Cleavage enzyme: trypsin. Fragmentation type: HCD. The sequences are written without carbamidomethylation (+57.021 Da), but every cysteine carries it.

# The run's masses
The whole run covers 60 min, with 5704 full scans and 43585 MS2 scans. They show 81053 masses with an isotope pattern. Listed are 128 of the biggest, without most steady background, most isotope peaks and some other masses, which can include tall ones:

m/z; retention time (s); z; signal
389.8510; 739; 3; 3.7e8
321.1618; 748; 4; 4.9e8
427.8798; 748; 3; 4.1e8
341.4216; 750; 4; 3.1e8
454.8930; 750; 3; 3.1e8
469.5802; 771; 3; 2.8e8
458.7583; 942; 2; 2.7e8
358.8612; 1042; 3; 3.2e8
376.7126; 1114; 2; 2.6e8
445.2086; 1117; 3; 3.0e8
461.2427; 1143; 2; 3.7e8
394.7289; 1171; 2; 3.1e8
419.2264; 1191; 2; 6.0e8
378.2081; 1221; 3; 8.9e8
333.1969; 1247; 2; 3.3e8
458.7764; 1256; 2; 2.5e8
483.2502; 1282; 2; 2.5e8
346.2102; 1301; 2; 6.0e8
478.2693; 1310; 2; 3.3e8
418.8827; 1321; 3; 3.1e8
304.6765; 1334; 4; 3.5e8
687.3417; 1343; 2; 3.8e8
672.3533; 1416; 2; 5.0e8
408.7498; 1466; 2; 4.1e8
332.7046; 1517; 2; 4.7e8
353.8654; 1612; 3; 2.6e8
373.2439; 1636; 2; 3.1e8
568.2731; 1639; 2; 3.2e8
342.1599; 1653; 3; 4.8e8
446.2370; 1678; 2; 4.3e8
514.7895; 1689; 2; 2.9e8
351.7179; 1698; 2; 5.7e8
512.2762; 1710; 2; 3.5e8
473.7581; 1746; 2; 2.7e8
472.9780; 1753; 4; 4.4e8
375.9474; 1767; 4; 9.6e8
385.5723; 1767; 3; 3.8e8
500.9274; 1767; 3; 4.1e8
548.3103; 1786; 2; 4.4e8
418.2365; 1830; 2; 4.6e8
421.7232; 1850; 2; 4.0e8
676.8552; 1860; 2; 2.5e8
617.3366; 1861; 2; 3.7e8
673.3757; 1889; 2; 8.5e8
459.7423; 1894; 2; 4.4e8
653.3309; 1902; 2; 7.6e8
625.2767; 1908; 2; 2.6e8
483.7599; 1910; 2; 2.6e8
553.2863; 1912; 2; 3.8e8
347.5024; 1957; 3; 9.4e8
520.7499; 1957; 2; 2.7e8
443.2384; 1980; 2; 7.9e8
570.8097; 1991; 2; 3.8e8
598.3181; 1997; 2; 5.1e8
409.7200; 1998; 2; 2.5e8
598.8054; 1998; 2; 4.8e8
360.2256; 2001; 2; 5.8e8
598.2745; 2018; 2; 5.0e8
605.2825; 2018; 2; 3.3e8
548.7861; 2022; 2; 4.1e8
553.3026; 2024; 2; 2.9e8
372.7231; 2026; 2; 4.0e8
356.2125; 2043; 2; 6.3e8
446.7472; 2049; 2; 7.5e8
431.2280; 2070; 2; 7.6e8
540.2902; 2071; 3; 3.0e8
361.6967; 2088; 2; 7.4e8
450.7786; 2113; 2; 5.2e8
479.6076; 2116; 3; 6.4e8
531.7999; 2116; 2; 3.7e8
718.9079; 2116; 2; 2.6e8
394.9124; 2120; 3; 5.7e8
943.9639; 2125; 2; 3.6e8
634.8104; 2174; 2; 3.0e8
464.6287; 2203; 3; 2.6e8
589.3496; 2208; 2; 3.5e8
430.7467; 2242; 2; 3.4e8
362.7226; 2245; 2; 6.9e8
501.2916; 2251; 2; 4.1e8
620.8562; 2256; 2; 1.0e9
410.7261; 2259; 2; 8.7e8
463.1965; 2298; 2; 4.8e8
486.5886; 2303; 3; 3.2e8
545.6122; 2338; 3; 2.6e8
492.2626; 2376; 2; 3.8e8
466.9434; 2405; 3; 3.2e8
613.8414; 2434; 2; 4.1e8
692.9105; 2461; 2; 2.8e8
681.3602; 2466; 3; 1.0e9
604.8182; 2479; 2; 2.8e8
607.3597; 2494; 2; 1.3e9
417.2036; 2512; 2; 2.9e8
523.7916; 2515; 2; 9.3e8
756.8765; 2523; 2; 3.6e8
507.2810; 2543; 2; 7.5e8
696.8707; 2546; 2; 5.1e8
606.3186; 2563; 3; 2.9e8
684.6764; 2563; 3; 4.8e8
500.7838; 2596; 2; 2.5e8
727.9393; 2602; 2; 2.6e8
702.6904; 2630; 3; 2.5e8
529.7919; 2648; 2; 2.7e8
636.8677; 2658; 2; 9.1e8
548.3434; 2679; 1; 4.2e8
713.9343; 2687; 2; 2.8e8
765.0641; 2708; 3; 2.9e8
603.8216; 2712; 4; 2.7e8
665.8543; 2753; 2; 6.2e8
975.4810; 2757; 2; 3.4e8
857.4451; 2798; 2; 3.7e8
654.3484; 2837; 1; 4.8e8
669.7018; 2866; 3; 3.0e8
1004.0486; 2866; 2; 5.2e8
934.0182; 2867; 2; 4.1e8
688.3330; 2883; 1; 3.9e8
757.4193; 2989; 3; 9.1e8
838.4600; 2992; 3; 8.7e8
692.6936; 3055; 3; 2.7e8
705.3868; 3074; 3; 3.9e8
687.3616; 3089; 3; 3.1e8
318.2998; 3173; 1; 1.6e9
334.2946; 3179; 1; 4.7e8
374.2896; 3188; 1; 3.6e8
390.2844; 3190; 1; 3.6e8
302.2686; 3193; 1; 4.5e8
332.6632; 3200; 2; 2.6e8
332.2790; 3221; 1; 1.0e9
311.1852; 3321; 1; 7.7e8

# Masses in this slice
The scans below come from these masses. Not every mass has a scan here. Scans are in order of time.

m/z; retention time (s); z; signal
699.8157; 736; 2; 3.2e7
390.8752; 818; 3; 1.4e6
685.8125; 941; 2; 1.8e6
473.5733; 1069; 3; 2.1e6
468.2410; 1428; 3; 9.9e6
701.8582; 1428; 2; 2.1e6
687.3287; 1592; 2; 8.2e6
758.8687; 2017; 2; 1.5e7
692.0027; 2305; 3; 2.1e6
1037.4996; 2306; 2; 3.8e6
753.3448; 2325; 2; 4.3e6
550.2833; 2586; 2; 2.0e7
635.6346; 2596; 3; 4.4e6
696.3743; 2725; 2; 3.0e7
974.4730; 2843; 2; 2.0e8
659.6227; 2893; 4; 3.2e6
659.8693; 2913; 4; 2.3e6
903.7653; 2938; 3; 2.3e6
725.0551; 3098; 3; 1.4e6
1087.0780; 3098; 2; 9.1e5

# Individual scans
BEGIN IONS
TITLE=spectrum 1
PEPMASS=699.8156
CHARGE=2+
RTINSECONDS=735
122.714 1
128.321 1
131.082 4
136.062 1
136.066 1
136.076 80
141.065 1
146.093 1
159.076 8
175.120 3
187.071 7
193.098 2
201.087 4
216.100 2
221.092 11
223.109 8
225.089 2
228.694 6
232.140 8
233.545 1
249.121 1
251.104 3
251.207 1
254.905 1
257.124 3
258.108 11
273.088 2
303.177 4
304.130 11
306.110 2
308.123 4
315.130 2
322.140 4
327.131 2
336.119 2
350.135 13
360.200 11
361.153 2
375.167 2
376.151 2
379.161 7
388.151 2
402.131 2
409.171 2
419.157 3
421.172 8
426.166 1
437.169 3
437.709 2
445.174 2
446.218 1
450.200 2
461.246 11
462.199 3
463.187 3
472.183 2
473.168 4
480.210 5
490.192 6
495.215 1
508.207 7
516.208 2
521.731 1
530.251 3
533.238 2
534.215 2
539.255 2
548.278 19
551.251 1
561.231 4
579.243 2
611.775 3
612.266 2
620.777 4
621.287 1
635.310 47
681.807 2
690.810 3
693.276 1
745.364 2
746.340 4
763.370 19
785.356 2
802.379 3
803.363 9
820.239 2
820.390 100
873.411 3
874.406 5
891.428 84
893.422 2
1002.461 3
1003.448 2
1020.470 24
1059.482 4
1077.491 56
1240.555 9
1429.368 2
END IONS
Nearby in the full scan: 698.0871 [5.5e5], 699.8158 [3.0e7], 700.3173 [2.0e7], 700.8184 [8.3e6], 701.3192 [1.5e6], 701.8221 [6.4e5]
Rank 1: ASYGEAGQSSTGAGR 99%
Matched peaks: 131.082 a2 | 136.076 immonium Y | 141.065 b2-18 | 159.076 b2 | 175.120 y1 | 187.071 internal-GE | 193.098 internal-YG-28 | 201.087 internal-EA | 221.092 internal-YG | 223.109 internal-SY-28 | 232.140 y2 | 251.104 internal-SY | 257.124 internal-AGQ | 258.108 internal-GEA | 303.177 y3 | 304.130 b3-18 | 308.123 internal-SYG | 315.130 internal-GEAG | 322.140 b3 | 350.135 internal-YGE | 360.200 y4 | 361.153 b4-18 | 379.161 b4 | 421.172 internal-YGEA | 437.169 internal-SYGE | 437.709 y10-17(2+) | 446.218 y10(2+) | 461.246 y5 | 480.210 a5 | 490.192 b5-18 | 508.207 b5 | 539.255 y12(2+) | 548.278 y6 | 561.231 b6-18 | 579.243 b6 | 611.775 y13-18(2+) | 612.266 y13-17(2+) | 620.777 y13(2+) | 635.310 y7 | 690.810 precursor-18(2+) | 745.364 y8-18 | 746.340 y8-17 | 763.370 y8 | 802.379 y9-18 | 803.363 y9-17 | 820.390 y9 | 873.411 y10-18 | 874.406 y10-17 | 891.428 y10 | 1002.461 y11-18 | 1003.448 y11-17 | 1020.470 y11 | 1059.482 y12-18 | 1077.491 y12 | 1240.555 y13

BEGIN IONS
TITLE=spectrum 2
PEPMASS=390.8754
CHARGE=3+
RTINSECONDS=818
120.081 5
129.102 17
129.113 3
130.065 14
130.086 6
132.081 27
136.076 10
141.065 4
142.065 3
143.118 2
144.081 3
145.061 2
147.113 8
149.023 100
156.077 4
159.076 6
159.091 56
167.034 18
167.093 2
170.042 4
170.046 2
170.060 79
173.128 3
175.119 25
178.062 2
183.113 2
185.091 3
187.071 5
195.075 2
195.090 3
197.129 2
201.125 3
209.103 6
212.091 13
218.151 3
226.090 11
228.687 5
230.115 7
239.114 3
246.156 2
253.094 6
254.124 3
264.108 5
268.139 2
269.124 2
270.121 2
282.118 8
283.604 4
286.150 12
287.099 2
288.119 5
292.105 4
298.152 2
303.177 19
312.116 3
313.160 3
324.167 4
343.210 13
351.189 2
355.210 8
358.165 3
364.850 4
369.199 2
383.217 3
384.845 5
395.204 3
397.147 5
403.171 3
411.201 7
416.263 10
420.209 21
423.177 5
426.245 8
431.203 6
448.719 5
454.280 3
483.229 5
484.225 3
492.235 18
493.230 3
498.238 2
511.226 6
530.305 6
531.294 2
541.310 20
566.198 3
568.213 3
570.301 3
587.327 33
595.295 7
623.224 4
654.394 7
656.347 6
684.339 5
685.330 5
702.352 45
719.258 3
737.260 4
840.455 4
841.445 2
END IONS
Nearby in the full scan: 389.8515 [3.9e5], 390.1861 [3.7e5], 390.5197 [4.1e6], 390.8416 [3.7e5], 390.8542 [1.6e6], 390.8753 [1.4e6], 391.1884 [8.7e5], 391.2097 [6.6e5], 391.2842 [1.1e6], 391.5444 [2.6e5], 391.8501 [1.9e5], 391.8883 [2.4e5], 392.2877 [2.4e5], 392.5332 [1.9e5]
Rank 1: TQTGEISVHAK 90%
Matched peaks: 129.102 y1-18 | 130.086 y1-17 | 147.113 y1 | 201.125 y2-17 | 218.151 y2 | 230.115 b2 | 355.210 y3 | 383.217 y7-18(2+) | 454.280 y4 | 541.310 y5 | 654.394 y6 | 840.455 y8

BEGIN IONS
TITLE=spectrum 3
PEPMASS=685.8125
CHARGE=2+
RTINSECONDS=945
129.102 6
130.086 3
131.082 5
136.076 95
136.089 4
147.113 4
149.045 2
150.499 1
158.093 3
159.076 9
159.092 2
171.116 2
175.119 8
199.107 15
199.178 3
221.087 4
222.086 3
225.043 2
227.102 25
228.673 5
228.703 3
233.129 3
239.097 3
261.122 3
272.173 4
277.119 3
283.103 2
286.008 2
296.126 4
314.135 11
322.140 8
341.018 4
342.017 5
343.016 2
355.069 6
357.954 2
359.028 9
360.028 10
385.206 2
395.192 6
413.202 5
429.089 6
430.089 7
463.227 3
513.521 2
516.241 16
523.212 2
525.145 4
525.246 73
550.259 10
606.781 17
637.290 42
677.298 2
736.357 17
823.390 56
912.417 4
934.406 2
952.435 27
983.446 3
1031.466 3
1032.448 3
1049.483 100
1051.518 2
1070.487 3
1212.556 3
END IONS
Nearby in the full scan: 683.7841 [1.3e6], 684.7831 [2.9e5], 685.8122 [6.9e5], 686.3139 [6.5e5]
Rank 1: SAYPESVSSSNSR 99%
Matched peaks: 131.082 a2 | 136.076 immonium Y | 158.093 y1-17 | 159.076 b2 | 175.119 y1 | 199.107 internal-PE-28 | 227.102 internal-PE | 233.129 internal-YP-28 | 261.122 internal-YP | 296.126 internal-PES-18 | 314.135 internal-PES | 322.140 b3 | 413.202 internal-PESV | 463.227 y4 | 516.241 y10-18(2+) | 525.246 y10(2+) | 550.259 y5 | 606.781 y11(2+) | 637.290 y6 | 677.298 precursor-17(2+) | 736.357 y7 | 823.390 y8 | 952.435 y9 | 1031.466 y10-18 | 1032.448 y10-17 | 1049.483 y10 | 1212.556 y11

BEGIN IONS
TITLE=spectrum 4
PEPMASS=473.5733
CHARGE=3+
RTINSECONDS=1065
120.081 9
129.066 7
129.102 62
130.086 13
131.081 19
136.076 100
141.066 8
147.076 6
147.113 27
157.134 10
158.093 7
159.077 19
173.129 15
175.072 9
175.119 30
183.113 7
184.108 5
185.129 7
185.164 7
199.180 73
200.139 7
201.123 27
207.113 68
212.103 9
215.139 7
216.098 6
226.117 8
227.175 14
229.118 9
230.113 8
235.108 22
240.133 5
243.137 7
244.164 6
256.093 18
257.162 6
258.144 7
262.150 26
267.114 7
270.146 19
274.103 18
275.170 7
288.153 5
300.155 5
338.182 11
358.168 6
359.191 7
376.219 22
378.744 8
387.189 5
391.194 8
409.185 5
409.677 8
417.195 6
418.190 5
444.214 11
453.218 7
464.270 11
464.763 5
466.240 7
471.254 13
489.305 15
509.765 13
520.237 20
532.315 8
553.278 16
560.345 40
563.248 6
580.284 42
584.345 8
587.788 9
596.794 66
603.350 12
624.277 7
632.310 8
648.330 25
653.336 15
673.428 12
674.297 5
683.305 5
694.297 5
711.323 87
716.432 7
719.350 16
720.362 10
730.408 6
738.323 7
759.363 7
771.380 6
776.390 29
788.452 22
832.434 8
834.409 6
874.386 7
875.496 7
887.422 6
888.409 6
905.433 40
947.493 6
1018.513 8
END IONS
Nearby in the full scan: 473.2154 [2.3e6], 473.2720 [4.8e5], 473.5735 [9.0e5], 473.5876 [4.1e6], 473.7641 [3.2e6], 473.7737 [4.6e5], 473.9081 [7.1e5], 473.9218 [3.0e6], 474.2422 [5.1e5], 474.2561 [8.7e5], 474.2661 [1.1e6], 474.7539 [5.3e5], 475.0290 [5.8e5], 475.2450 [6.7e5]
Rank 1: NKDILPNTNM(+15.99)SR 90%
Matched peaks: 158.093 y1-17 | 175.119 y1 | 226.117 b2-17 | 262.150 y2 | 358.168 b3 | 409.185 y3 | 409.677 y7-17(2+) | 418.190 y7(2+) | 471.254 b4 | 580.284 y10-17(2+) | 584.345 b5 | 624.277 y5 | 738.323 y6

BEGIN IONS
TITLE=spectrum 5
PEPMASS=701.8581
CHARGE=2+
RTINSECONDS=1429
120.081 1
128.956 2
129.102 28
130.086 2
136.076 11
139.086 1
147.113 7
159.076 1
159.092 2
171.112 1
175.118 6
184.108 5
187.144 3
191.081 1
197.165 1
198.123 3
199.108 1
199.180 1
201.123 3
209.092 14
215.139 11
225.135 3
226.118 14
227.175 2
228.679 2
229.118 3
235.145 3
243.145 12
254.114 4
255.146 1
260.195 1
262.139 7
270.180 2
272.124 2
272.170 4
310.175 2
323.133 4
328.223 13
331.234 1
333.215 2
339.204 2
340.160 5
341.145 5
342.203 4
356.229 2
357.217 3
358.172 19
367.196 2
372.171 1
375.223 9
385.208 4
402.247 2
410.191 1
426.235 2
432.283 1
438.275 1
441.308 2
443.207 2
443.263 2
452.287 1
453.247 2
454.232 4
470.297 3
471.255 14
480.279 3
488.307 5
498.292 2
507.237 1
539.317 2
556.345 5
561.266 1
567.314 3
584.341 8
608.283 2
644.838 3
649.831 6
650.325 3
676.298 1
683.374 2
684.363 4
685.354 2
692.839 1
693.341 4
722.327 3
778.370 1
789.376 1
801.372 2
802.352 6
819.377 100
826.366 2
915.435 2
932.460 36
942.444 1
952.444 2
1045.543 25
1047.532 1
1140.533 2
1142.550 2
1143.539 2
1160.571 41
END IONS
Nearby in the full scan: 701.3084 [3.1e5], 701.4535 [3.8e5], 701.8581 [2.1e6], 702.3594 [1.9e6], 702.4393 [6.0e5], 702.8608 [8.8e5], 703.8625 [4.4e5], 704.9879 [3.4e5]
Against scan 4, this peptide measures about 16.00 Da lighter. Shared peaks include that scan's b3, b4, b5 and y1. Shifted by that mass, divided by the ion's charge: scan 4's y5 to 608.283, y6 to 722.327, y7(2+) to 410.191.
Rank 1: NKDILPNTNMSR 99%
Matched peaks: 175.118 y1 | 199.180 internal-IL-28 | 201.123 internal-DI-28 | 225.135 b2-18 | 226.118 b2-17 | 227.175 internal-IL | 229.118 internal-DI | 243.145 b2 | 340.160 b3-18 | 341.145 b3-17 | 342.203 internal-DIL | 358.172 b3 | 410.191 y7(2+) | 426.235 internal-LPNT | 443.263 a4 | 453.247 b4-18 | 454.232 b4-17 | 470.297 internal-KDIL | 471.255 b4 | 507.237 y4 | 556.345 a5 | 567.314 b5-17 | 584.341 b5 | 608.283 y5 | 644.838 y11(2+) | 693.341 precursor-17(2+) | 722.327 y6 | 801.372 y7-18 | 802.352 y7-17 | 819.377 y7 | 915.435 y8-17 | 932.460 y8 | 1045.543 y9 | 1142.550 y10-18 | 1143.539 y10-17 | 1160.571 y10

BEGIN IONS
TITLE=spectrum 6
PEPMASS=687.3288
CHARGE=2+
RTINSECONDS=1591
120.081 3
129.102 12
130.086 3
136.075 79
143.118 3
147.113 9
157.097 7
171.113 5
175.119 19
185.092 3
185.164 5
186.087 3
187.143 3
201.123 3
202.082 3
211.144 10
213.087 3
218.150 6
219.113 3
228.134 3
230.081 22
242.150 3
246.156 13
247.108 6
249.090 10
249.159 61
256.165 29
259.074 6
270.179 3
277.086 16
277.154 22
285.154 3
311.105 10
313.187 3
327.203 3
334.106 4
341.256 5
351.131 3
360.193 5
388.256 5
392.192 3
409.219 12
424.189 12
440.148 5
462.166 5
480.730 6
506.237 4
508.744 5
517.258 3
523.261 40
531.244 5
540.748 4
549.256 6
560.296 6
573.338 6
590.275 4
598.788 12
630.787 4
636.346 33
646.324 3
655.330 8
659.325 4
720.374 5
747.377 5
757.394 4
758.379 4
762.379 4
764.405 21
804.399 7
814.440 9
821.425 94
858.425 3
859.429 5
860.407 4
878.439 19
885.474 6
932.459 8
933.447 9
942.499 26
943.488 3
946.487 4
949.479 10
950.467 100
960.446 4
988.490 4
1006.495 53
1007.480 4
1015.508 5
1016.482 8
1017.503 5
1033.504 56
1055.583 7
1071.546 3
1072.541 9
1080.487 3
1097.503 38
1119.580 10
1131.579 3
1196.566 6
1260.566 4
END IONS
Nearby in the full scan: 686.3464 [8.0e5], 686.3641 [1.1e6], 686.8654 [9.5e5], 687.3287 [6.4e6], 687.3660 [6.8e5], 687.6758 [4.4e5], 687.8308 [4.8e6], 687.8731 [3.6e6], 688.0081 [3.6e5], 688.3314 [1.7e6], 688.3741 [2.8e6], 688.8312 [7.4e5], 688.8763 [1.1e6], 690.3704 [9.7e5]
Rank 1: LYM(+15.99)EGQINYAR 99%
Matched peaks: 136.075 immonium Y | 175.119 y1 | 186.087 internal-GQ | 228.134 internal-IN | 242.150 internal-QI | 246.156 y2 | 249.090 internal-M(+15.99)E-28 | 249.159 a2 | 259.074 internal-M(+15.99)E-18 | 277.086 internal-M(+15.99)E | 277.154 b2 | 311.105 internal-YM(+15.99) | 334.106 internal-M(+15.99)EG | 360.193 b3-64 | 392.192 y3-17 | 409.219 y3 | 424.189 b3 | 440.148 internal-YM(+15.99)E | 462.166 internal-M(+15.99)EGQ | 506.237 y4-17 | 517.258 y9-64(2+) | 523.261 y4 | 549.256 y9(2+) | 598.788 y10-64(2+) | 630.787 y10(2+) | 636.346 y5 | 655.330 precursor-64(2+) | 747.377 y6-17 | 764.405 y6 | 804.399 y7-17 | 821.425 y7 | 932.459 y8-18 | 933.447 y8-17 | 950.467 y8 | 1033.504 y9-64 | 1097.503 y9 | 1196.566 y10-64 | 1260.566 y10

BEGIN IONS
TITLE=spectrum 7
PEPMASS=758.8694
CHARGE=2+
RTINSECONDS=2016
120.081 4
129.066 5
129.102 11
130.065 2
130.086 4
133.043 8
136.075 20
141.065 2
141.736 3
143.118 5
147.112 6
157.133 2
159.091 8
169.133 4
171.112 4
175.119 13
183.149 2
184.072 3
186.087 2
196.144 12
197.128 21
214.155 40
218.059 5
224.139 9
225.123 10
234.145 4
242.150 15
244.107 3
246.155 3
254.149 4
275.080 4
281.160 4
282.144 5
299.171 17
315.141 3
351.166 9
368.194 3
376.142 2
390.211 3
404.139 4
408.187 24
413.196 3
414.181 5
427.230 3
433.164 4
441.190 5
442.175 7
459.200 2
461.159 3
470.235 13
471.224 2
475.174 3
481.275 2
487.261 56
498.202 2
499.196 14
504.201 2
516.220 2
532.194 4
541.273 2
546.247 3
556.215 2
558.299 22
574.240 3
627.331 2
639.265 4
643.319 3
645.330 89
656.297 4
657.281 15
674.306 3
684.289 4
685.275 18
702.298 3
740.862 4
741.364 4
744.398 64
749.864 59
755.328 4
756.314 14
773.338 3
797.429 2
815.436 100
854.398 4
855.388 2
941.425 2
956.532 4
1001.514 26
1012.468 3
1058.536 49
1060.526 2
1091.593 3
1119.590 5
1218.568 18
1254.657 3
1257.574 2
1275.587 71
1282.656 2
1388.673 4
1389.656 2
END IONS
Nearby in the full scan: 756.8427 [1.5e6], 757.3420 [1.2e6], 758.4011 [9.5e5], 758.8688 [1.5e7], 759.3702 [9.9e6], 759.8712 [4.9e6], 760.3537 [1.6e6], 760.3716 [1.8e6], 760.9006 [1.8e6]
Rank 1: QLGCGWAVSAPGSAR 99%
Matched peaks: 133.043 immonium C(cam) | 143.118 internal-LG-28 | 159.091 immonium W | 171.112 internal-LG | 175.119 y1 | 214.155 a2 | 218.059 internal-GC | 224.139 b2-18 | 225.123 b2-17 | 242.150 b2 | 244.107 internal-GW | 246.155 y2 | 275.080 internal-GCG | 281.160 b3-18 | 282.144 b3-17 | 299.171 b3 | 390.211 y4 | 404.139 internal-CGW | 441.190 b4-18 | 442.175 b4-17 | 459.200 b4 | 461.159 internal-GCGW | 470.235 y5-17 | 475.174 internal-CGWA | 487.261 y5 | 499.196 b5-17 | 516.220 b5 | 541.273 y6-17 | 558.299 y6 | 645.330 y7 | 674.306 a6 | 684.289 b6-18 | 685.275 b6-17 | 702.298 b6 | 744.398 y8 | 749.864 precursor-18(2+) | 755.328 b7-18 | 756.314 b7-17 | 773.338 b7 | 797.429 y9-18 | 815.436 y9 | 854.398 b8-18 | 855.388 b8-17 | 941.425 b9-18 | 1001.514 y10 | 1012.468 b10-18 | 1058.536 y11 | 1218.568 y12 | 1257.574 y13-18 | 1275.587 y13 | 1388.673 y14

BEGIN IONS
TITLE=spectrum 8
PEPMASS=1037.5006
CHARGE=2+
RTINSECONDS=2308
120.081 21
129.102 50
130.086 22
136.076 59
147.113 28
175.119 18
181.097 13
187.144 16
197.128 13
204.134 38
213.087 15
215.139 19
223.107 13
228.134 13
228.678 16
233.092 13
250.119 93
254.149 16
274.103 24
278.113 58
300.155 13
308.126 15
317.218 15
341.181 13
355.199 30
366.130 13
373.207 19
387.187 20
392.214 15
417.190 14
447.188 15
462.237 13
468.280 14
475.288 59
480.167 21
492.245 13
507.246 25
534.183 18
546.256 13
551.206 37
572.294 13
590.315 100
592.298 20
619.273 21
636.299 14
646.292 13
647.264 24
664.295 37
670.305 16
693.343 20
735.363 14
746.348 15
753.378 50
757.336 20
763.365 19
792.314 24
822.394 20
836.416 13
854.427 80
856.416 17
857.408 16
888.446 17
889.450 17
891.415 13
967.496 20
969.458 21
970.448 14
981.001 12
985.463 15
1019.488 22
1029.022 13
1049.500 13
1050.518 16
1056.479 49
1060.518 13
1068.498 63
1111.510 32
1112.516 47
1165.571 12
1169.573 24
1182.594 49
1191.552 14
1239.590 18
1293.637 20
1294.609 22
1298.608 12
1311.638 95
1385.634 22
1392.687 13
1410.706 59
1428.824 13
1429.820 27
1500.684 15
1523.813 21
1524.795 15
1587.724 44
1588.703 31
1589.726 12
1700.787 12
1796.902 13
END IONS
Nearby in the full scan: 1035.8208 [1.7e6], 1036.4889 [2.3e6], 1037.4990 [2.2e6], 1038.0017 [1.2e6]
Rank 1: NYSDALVENTITYN(+0.98)GTIGK 99%
Matched peaks: 129.102 y1-18 | 130.086 y1-17 | 136.076 immonium Y | 147.113 y1 | 187.144 internal-TI-28 | 197.128 internal-TI-18 | 204.134 y2 | 215.139 internal-TI | 250.119 a2 | 274.103 internal-SDA | 278.113 b2 | 300.155 internal-DAL | 317.218 y3 | 366.130 internal-YSD | 387.187 internal-SDAL | 475.288 y5 | 480.167 b4 | 534.183 b5-17 | 551.206 b5 | 572.294 y6-18 | 590.315 y6 | 636.299 a6 | 646.292 b6-18 | 647.264 b6-17 | 664.295 b6 | 735.363 y7-18 | 746.348 b7-17 | 753.378 y7 | 763.365 b7 | 836.416 y8-18 | 854.427 y8 | 967.496 y9 | 1165.571 y11-17 | 1182.594 y11 | 1293.637 y12-18 | 1294.609 y12-17 | 1311.638 y12 | 1392.687 y13-18 | 1410.706 y13 | 1523.813 y14 | 1796.902 y17

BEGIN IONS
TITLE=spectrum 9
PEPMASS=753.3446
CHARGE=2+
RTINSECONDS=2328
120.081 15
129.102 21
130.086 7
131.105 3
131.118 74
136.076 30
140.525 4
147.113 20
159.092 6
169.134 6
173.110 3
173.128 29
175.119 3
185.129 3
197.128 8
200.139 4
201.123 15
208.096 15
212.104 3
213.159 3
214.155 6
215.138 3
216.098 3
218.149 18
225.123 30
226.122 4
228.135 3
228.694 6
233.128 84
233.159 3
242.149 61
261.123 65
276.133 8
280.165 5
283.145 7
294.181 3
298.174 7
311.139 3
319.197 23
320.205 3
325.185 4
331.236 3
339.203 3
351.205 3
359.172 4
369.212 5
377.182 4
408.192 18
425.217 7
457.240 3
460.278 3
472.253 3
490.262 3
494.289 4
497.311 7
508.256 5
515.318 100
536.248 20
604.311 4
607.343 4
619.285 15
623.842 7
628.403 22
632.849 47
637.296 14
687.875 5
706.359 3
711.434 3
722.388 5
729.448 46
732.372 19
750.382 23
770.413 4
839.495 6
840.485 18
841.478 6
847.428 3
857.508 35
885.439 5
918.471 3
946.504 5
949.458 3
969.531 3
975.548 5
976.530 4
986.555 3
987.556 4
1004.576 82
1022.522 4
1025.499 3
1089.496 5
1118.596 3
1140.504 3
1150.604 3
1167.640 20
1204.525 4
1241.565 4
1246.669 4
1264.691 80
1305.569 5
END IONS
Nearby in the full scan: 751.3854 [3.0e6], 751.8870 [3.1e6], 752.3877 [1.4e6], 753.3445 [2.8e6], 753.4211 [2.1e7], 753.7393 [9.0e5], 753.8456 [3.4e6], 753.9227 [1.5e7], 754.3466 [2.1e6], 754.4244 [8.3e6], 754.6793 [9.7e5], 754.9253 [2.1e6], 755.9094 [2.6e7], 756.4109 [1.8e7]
Rank 1: SLTDGM(+15.99)DYFELAK 90%
Matched peaks: 120.081 immonium F | 129.102 y1-18 | 130.086 y1-17 | 136.076 immonium Y | 147.113 y1 | 173.128 a2 | 200.139 y2-18 | 201.123 b2 | 218.149 y2 | 331.236 y3 | 460.278 y4 | 536.248 y9-18(2+) | 607.343 y5 | 770.413 y6 | 885.439 y7 | 1025.499 y9-64 | 1089.496 y9 | 1204.525 y10 | 1241.565 y11-64 | 1305.569 y11

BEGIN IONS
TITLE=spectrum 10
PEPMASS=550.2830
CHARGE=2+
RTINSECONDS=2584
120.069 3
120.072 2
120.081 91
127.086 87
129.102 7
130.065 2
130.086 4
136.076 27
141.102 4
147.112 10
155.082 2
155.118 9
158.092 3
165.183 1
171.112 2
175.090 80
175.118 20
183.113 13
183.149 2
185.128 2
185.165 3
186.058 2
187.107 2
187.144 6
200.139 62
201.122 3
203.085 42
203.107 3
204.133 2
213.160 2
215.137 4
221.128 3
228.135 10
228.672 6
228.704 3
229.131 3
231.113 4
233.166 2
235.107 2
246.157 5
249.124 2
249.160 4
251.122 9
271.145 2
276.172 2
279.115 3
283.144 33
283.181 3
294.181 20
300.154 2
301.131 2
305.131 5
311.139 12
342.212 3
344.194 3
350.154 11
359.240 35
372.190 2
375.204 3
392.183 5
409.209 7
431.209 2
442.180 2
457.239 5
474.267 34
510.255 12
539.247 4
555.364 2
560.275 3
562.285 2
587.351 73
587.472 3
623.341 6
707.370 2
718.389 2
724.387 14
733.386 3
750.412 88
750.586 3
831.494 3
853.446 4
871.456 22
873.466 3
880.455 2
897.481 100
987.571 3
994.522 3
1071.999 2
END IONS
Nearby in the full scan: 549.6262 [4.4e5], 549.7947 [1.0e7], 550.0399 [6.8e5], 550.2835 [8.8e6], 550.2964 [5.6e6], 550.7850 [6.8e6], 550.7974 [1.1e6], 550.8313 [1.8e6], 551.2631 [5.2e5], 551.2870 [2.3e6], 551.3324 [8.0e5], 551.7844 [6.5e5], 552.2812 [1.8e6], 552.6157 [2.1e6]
Rank 1: AMFYLDLAR 99%
Matched peaks: 120.081 immonium F | 136.076 immonium Y | 158.092 y1-17 | 175.090 a2 | 175.118 y1 | 185.128 internal-LA | 203.085 b2 | 229.131 y2-17 | 246.157 y2 | 251.122 internal-MF-28 | 279.115 internal-MF | 283.144 internal-FY-28 | 294.181 y5(2+) | 300.154 internal-DLA | 311.139 internal-FY | 342.212 y3-17 | 350.154 b3 | 359.240 y3 | 392.183 internal-YLD | 442.180 internal-MFY | 457.239 y4-17 | 474.267 y4 | 539.247 internal-FYLD | 587.351 y5 | 733.386 y6-17 | 750.412 y6 | 880.455 y7-17 | 897.481 y7

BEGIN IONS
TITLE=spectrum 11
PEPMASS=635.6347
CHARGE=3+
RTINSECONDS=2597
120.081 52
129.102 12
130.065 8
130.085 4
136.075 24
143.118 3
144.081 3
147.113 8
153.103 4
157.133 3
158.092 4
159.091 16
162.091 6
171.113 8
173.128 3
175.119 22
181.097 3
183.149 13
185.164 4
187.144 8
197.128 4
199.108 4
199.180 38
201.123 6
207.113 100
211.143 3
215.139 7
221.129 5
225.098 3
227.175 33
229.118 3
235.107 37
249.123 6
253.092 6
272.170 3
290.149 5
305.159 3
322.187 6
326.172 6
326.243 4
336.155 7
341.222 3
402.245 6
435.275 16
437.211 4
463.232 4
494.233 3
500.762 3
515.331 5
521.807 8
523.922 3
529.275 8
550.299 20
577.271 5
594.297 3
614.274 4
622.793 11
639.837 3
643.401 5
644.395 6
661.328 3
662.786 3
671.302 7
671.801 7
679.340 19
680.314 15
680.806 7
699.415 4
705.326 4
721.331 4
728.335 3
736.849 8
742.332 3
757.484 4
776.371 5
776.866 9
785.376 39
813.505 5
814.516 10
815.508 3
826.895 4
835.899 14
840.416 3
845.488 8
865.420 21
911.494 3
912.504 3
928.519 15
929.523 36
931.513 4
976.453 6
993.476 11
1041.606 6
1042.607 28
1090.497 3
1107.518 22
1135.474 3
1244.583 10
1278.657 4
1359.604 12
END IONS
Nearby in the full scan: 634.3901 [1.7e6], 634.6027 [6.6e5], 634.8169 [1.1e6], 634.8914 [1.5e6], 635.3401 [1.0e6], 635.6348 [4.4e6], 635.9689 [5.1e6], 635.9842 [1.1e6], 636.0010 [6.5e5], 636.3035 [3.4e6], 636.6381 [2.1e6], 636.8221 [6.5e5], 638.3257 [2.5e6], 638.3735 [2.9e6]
Rank 1: SFTPIDHNQWEDIFR 99%
Matched peaks: 120.081 immonium F | 158.092 y1-17 | 159.091 immonium W | 171.113 internal-TP-28 | 175.119 y1 | 181.097 internal-TP-18 | 183.149 internal-PI-28 | 199.108 internal-TP | 201.123 internal-ID-28 | 207.113 a2 | 211.143 internal-PI | 221.129 internal-FT-28 | 225.098 internal-DH-28 | 229.118 internal-ID | 235.107 b2 | 249.123 internal-FT | 253.092 internal-DH | 305.159 y2-17 | 322.187 y2 | 326.172 internal-PID | 336.155 b3 | 435.275 y3 | 463.232 internal-PIDH | 523.922 y12(3+) | 550.299 y4 | 577.271 internal-PIDHN | 614.274 y9-17(2+) | 622.793 y9(2+) | 671.302 y10-18(2+) | 671.801 y10-18(2+)+i | 679.340 y5 | 680.314 y10(2+) | 705.326 internal-PIDHNQ | 728.335 y11-17(2+) | 736.849 y11(2+) | 776.371 y12-18(2+) | 776.866 y12-17(2+) | 785.376 y12(2+) | 826.895 y13-18(2+) | 835.899 y13(2+) | 865.420 y6 | 976.453 y7-17 | 993.476 y7 | 1090.497 y8-17 | 1107.518 y8 | 1244.583 y9 | 1359.604 y10

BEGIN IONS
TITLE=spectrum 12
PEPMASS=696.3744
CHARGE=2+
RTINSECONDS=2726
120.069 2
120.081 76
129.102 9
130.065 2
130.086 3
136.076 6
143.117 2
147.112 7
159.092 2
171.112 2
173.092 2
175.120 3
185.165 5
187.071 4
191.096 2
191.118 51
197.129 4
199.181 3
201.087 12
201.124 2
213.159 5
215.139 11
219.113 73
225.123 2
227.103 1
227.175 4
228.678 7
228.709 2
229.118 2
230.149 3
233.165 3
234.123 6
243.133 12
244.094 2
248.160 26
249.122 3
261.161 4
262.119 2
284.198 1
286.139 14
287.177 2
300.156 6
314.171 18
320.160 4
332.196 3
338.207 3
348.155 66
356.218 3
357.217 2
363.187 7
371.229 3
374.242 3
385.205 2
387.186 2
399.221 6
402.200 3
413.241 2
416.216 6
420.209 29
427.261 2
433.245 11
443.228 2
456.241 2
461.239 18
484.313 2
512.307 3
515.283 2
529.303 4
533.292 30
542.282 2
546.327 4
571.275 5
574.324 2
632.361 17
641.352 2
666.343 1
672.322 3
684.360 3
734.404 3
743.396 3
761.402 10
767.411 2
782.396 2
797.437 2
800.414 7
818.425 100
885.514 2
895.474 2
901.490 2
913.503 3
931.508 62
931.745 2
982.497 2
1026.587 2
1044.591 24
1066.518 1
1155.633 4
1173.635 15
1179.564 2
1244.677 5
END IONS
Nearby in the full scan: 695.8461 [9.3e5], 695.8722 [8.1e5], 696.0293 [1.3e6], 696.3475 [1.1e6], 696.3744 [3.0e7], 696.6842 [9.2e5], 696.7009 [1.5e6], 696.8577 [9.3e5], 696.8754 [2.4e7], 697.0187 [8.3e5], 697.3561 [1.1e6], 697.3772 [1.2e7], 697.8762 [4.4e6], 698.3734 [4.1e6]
Rank 1: FAELLGEVLGDTK 99%
Matched peaks: 120.081 immonium F | 129.102 y1-18 | 130.086 y1-17 | 143.117 internal-LG-28 | 147.112 y1 | 171.112 internal-LG | 173.092 internal-AE-28 | 185.165 internal-VL-28 | 187.071 internal-GE | 191.118 a2 | 199.181 internal-LL-28 | 201.087 internal-AE | 201.124 internal-EV-28 | 213.159 internal-VL | 215.139 internal-EL-28 | 219.113 b2 | 225.123 internal-EL-18 | 227.175 internal-LL | 229.118 internal-EV | 230.149 y2-18 | 243.133 internal-EL | 248.160 y2 | 284.198 internal-LLG | 286.139 internal-GEV | 300.156 internal-LGE | 314.171 internal-AEL | 320.160 a3 | 338.207 internal-ELL-18 | 348.155 b3 | 356.218 internal-ELL | 363.187 y3 | 385.205 internal-VLGD | 387.186 internal-LGDT | 399.221 internal-LGEV | 402.200 y4-18 | 413.241 internal-ELLG | 420.209 y4 | 433.245 a4 | 443.228 b4-18 | 461.239 b4 | 515.283 y5-18 | 533.292 y5 | 546.327 a5 | 574.324 b5 | 632.361 y6 | 743.396 y7-18 | 761.402 y7 | 800.414 y8-18 | 818.425 y8 | 913.503 y9-18 | 931.508 y9 | 1026.587 y10-18 | 1044.591 y10 | 1155.633 y11-18 | 1173.635 y11 | 1244.677 y12

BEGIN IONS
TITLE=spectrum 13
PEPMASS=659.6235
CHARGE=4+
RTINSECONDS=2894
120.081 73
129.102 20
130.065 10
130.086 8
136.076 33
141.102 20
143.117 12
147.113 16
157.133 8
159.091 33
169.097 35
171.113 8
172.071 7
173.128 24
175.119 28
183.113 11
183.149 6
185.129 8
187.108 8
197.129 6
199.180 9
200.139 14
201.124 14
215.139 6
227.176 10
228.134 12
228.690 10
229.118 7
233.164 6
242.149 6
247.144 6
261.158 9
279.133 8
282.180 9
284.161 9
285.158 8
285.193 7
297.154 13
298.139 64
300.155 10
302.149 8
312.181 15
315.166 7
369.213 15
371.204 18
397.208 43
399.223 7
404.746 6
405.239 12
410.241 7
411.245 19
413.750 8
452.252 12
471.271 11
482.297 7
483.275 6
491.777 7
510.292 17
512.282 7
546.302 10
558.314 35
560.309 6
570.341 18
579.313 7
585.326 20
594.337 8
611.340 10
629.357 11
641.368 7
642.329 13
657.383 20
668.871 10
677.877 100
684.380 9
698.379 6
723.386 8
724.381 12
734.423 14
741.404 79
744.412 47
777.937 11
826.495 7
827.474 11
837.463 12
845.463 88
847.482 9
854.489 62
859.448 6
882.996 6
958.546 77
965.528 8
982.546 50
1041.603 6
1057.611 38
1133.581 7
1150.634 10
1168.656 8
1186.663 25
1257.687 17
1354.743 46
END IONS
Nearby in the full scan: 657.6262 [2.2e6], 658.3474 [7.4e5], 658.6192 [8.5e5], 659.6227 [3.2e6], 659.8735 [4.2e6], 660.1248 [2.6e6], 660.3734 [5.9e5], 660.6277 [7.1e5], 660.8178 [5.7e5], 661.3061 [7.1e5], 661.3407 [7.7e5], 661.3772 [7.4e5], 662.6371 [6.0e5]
Rank 1: KGVWVNGLQVSLPAEVLTSVFVHR 99%
Matched peaks: 120.081 immonium F | 143.117 internal-GL-28 | 159.091 immonium W | 169.097 b2-17 | 171.113 internal-GL | 172.071 internal-NG | 173.128 internal-SL-28 | 175.119 y1 | 183.113 internal-SL-18 | 187.108 internal-VS | 197.129 internal-LT-18 | 200.139 internal-QV-28 | 201.124 internal-SL | 215.139 internal-LT | 228.134 internal-QV | 229.118 internal-EV | 242.149 internal-LQ | 247.144 internal-VF | 282.180 internal-LPA | 285.193 b3 | 297.154 internal-QVS-18 | 298.139 internal-PAE | 300.155 internal-AEV | 312.181 y2 | 315.166 internal-QVS | 369.213 internal-SLPA | 371.204 b7(2+) | 397.208 internal-PAEV | 411.245 y3 | 452.252 y12(3+) | 471.271 b4 | 491.777 b9(2+) | 510.292 internal-PAEVL | 558.314 y4 | 570.341 b5 | 585.326 y10-17(2+) | 611.340 internal-PAEVLT | 629.357 y11(2+) | 641.368 b12(2+) | 657.383 y5 | 668.871 y12-18(2+) | 677.877 y12(2+) | 684.380 b6 | 723.386 b7-18 | 724.381 b7-17 | 734.423 y13(2+) | 741.404 b7 | 744.412 y6 | 777.937 y14(2+) | 826.495 a8 | 827.474 y15(2+) | 837.463 b8-17 | 845.463 y7 | 854.489 b8 | 882.996 y16-17(2+) | 958.546 y8 | 965.528 b9-17 | 982.546 b9 | 1057.611 y9 | 1150.634 b11-18 | 1168.656 b11 | 1186.663 y10 | 1257.687 y11 | 1354.743 y12

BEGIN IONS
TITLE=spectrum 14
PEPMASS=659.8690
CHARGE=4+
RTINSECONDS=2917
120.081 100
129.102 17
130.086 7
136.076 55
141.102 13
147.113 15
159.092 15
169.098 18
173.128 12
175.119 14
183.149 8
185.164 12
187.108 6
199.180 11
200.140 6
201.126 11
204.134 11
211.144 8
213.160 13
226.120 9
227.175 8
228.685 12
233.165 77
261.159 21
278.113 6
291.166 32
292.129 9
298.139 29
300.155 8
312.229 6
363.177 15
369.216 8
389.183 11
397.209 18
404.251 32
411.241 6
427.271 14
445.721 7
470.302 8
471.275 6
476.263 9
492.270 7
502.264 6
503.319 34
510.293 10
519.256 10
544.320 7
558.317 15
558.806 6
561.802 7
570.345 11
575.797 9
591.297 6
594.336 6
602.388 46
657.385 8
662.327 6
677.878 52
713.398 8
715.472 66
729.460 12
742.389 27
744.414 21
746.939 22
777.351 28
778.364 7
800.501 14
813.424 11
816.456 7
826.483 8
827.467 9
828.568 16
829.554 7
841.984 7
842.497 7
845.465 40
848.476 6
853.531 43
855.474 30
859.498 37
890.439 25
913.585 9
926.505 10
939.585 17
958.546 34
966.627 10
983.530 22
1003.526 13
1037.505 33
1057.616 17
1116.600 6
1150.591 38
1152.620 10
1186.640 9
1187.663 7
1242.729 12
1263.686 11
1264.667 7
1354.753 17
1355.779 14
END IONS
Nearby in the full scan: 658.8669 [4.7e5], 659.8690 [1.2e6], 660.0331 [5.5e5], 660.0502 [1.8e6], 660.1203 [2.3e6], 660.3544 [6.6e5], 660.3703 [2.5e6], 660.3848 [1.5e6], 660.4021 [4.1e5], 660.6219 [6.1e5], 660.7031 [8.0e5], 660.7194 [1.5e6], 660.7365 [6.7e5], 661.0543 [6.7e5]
Relative to scan 13, this peptide measures about 0.98 Da heavier. The peaks in common include scan 13's y5, y6, y7, y8, y9, y12, y12(2+) and y15(2+). Shifted by that mass, divided by the ion's charge: that scan's b7 to 742.389, b8 to 855.474, b9 to 983.530, b9(2+) to 492.270.
Rank 1: KGVWVN(+0.98)GLQVSLPAEVLTSVFVHR 95%
Matched peaks: 120.081 immonium F | 159.092 immonium W | 169.098 b2-17 | 175.119 y1 | 298.139 internal-PAE | 300.155 internal-AEV | 369.216 internal-SLPA | 397.209 internal-PAEV | 411.241 y3 | 471.275 b4 | 492.270 b9(2+) | 510.293 internal-PAEVL | 558.317 y4 | 570.345 b5 | 657.385 y5 | 677.878 y12(2+) | 742.389 b7 | 744.414 y6 | 827.467 y15(2+) | 845.465 y7 | 855.474 b8 | 958.546 y8 | 983.530 b9 | 1057.616 y9 | 1152.620 b11-17 | 1354.753 y12

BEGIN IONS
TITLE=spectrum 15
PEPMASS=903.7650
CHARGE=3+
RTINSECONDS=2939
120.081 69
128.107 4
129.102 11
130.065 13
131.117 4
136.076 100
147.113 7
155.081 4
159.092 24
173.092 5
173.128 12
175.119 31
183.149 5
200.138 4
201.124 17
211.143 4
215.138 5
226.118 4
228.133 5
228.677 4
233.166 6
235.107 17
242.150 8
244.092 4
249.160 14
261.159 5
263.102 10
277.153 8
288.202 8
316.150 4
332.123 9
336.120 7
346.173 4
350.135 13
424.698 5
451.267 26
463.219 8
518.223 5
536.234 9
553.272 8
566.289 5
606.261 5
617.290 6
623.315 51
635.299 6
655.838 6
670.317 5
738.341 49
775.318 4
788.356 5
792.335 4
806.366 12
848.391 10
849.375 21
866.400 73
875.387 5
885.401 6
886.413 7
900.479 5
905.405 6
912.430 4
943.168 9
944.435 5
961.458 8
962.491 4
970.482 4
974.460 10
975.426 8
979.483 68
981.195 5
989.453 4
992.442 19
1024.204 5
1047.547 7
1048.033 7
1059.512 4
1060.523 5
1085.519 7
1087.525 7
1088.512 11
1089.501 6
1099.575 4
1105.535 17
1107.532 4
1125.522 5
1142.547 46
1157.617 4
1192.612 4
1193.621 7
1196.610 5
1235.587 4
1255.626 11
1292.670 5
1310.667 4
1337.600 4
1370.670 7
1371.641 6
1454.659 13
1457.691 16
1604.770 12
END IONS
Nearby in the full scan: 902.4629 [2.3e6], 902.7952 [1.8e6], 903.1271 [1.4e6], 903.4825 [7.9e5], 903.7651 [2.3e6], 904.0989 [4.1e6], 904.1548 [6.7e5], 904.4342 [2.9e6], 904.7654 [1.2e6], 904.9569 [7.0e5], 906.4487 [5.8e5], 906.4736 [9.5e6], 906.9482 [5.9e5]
Rank 1: VTYGDVGNWLFSDLYLQDGDYIR 99%
Matched peaks: 120.081 immonium F | 136.076 immonium Y | 159.092 immonium W | 173.128 a2 | 175.119 y1 | 201.124 b2 | 233.166 internal-LF-28 | 235.107 internal-FS | 242.150 internal-LQ | 244.092 internal-QD | 249.160 internal-LY-28 | 261.159 internal-LF | 277.153 internal-LY | 288.202 y2 | 316.150 internal-SDL | 332.123 internal-FSD-18 | 336.120 internal-YGD | 346.173 b3-18 | 350.135 internal-FSD | 424.698 y7-18(2+) | 451.267 y3 | 463.219 internal-LFSD | 518.223 b5-18 | 536.234 b5 | 566.289 y4 | 617.290 b6-18 | 623.315 y5 | 635.299 b6 | 738.341 y6 | 788.356 b8-18 | 806.366 b8 | 848.391 y7-18 | 849.375 y7-17 | 866.400 y7 | 975.426 b9-17 | 979.483 y8 | 992.442 b9 | 1087.525 y18(2+) | 1088.512 b10-17 | 1105.535 b10 | 1125.522 y9-17 | 1142.547 y9 | 1235.587 b11-17 | 1255.626 y10 | 1370.670 y11 | 1454.659 b13 | 1457.691 y12 | 1604.770 y13

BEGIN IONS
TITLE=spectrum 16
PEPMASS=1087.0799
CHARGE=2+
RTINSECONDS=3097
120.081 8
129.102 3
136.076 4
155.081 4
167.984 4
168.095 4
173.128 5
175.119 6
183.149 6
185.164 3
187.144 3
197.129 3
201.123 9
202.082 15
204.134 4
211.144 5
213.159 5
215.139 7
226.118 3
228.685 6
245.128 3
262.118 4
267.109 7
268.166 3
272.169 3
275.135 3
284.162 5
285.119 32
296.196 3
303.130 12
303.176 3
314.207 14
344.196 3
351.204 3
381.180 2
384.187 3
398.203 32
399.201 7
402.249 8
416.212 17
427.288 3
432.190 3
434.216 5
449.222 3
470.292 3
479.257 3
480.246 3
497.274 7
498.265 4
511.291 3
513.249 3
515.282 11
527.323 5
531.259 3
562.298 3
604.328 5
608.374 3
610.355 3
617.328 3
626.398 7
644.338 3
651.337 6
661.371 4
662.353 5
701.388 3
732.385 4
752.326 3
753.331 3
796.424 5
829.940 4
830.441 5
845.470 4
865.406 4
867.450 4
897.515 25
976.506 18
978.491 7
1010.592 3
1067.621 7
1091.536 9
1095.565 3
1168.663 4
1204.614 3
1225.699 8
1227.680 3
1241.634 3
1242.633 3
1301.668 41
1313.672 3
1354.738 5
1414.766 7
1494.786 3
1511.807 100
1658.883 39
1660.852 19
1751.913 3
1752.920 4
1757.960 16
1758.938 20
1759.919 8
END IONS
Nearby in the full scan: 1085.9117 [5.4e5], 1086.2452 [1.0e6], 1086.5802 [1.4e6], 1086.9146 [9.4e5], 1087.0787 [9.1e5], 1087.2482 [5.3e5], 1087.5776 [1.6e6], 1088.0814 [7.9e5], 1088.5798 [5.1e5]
Rank 1: NSTIVFPLPIDMLQGIMGAR 99%
Matched peaks: 120.081 immonium F | 175.119 y1 | 183.149 internal-PL-28 | 185.164 internal-IV-28 | 187.144 internal-TI-28 | 197.129 internal-TI-18 | 202.082 b2 | 211.144 internal-PL | 213.159 internal-IV | 215.139 internal-TI | 245.128 internal-FP | 275.135 a3 | 285.119 b3-18 | 296.196 internal-TIV-18 | 303.130 b3 | 303.176 y3 | 314.207 internal-TIV | 344.196 internal-VFP | 398.203 b4-18 | 416.212 b4 | 434.216 y4 | 497.274 b5-18 | 498.265 b5-17 | 515.282 b5 | 604.328 y6 | 644.338 b6-18 | 651.337 y12(2+) | 662.353 b6 | 732.385 y7 | 829.940 y15(2+) | 830.441 y15(2+)+i | 845.470 y8 | 976.506 y9 | 1091.536 y10 | 1204.614 y11 | 1301.668 y12 | 1414.766 y13 | 1494.786 y14-17 | 1511.807 y14 | 1658.883 y15 | 1757.960 y16

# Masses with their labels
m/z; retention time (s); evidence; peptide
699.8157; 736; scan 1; ASYGEAGQSSTGAGR
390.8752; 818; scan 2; TQTGEISVHAK
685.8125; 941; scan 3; SAYPESVSSSNSR
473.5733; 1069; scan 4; NKDILPNTNM(+15.99)SR
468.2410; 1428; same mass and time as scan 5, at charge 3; NKDILPNTNMSR
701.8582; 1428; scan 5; NKDILPNTNMSR
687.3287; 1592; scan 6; LYM(+15.99)EGQINYAR
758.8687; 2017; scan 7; QLGCGWAVSAPGSAR
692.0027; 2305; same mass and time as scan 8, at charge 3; NYSDALVENTITYN(+0.98)GTIGK
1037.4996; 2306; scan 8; NYSDALVENTITYN(+0.98)GTIGK
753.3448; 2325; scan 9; SLTDGM(+15.99)DYFELAK
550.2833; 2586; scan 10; AMFYLDLAR
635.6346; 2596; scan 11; SFTPIDHNQWEDIFR
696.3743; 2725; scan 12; FAELLGEVLGDTK
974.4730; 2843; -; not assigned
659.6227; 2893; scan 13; KGVWVNGLQVSLPAEVLTSVFVHR
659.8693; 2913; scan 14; KGVWVN(+0.98)GLQVSLPAEVLTSVFVHR
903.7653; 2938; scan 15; VTYGDVGNWLFSDLYLQDGDYIR
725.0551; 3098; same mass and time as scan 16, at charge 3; NSTIVFPLPIDMLQGIMGAR
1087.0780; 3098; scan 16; NSTIVFPLPIDMLQGIMGAR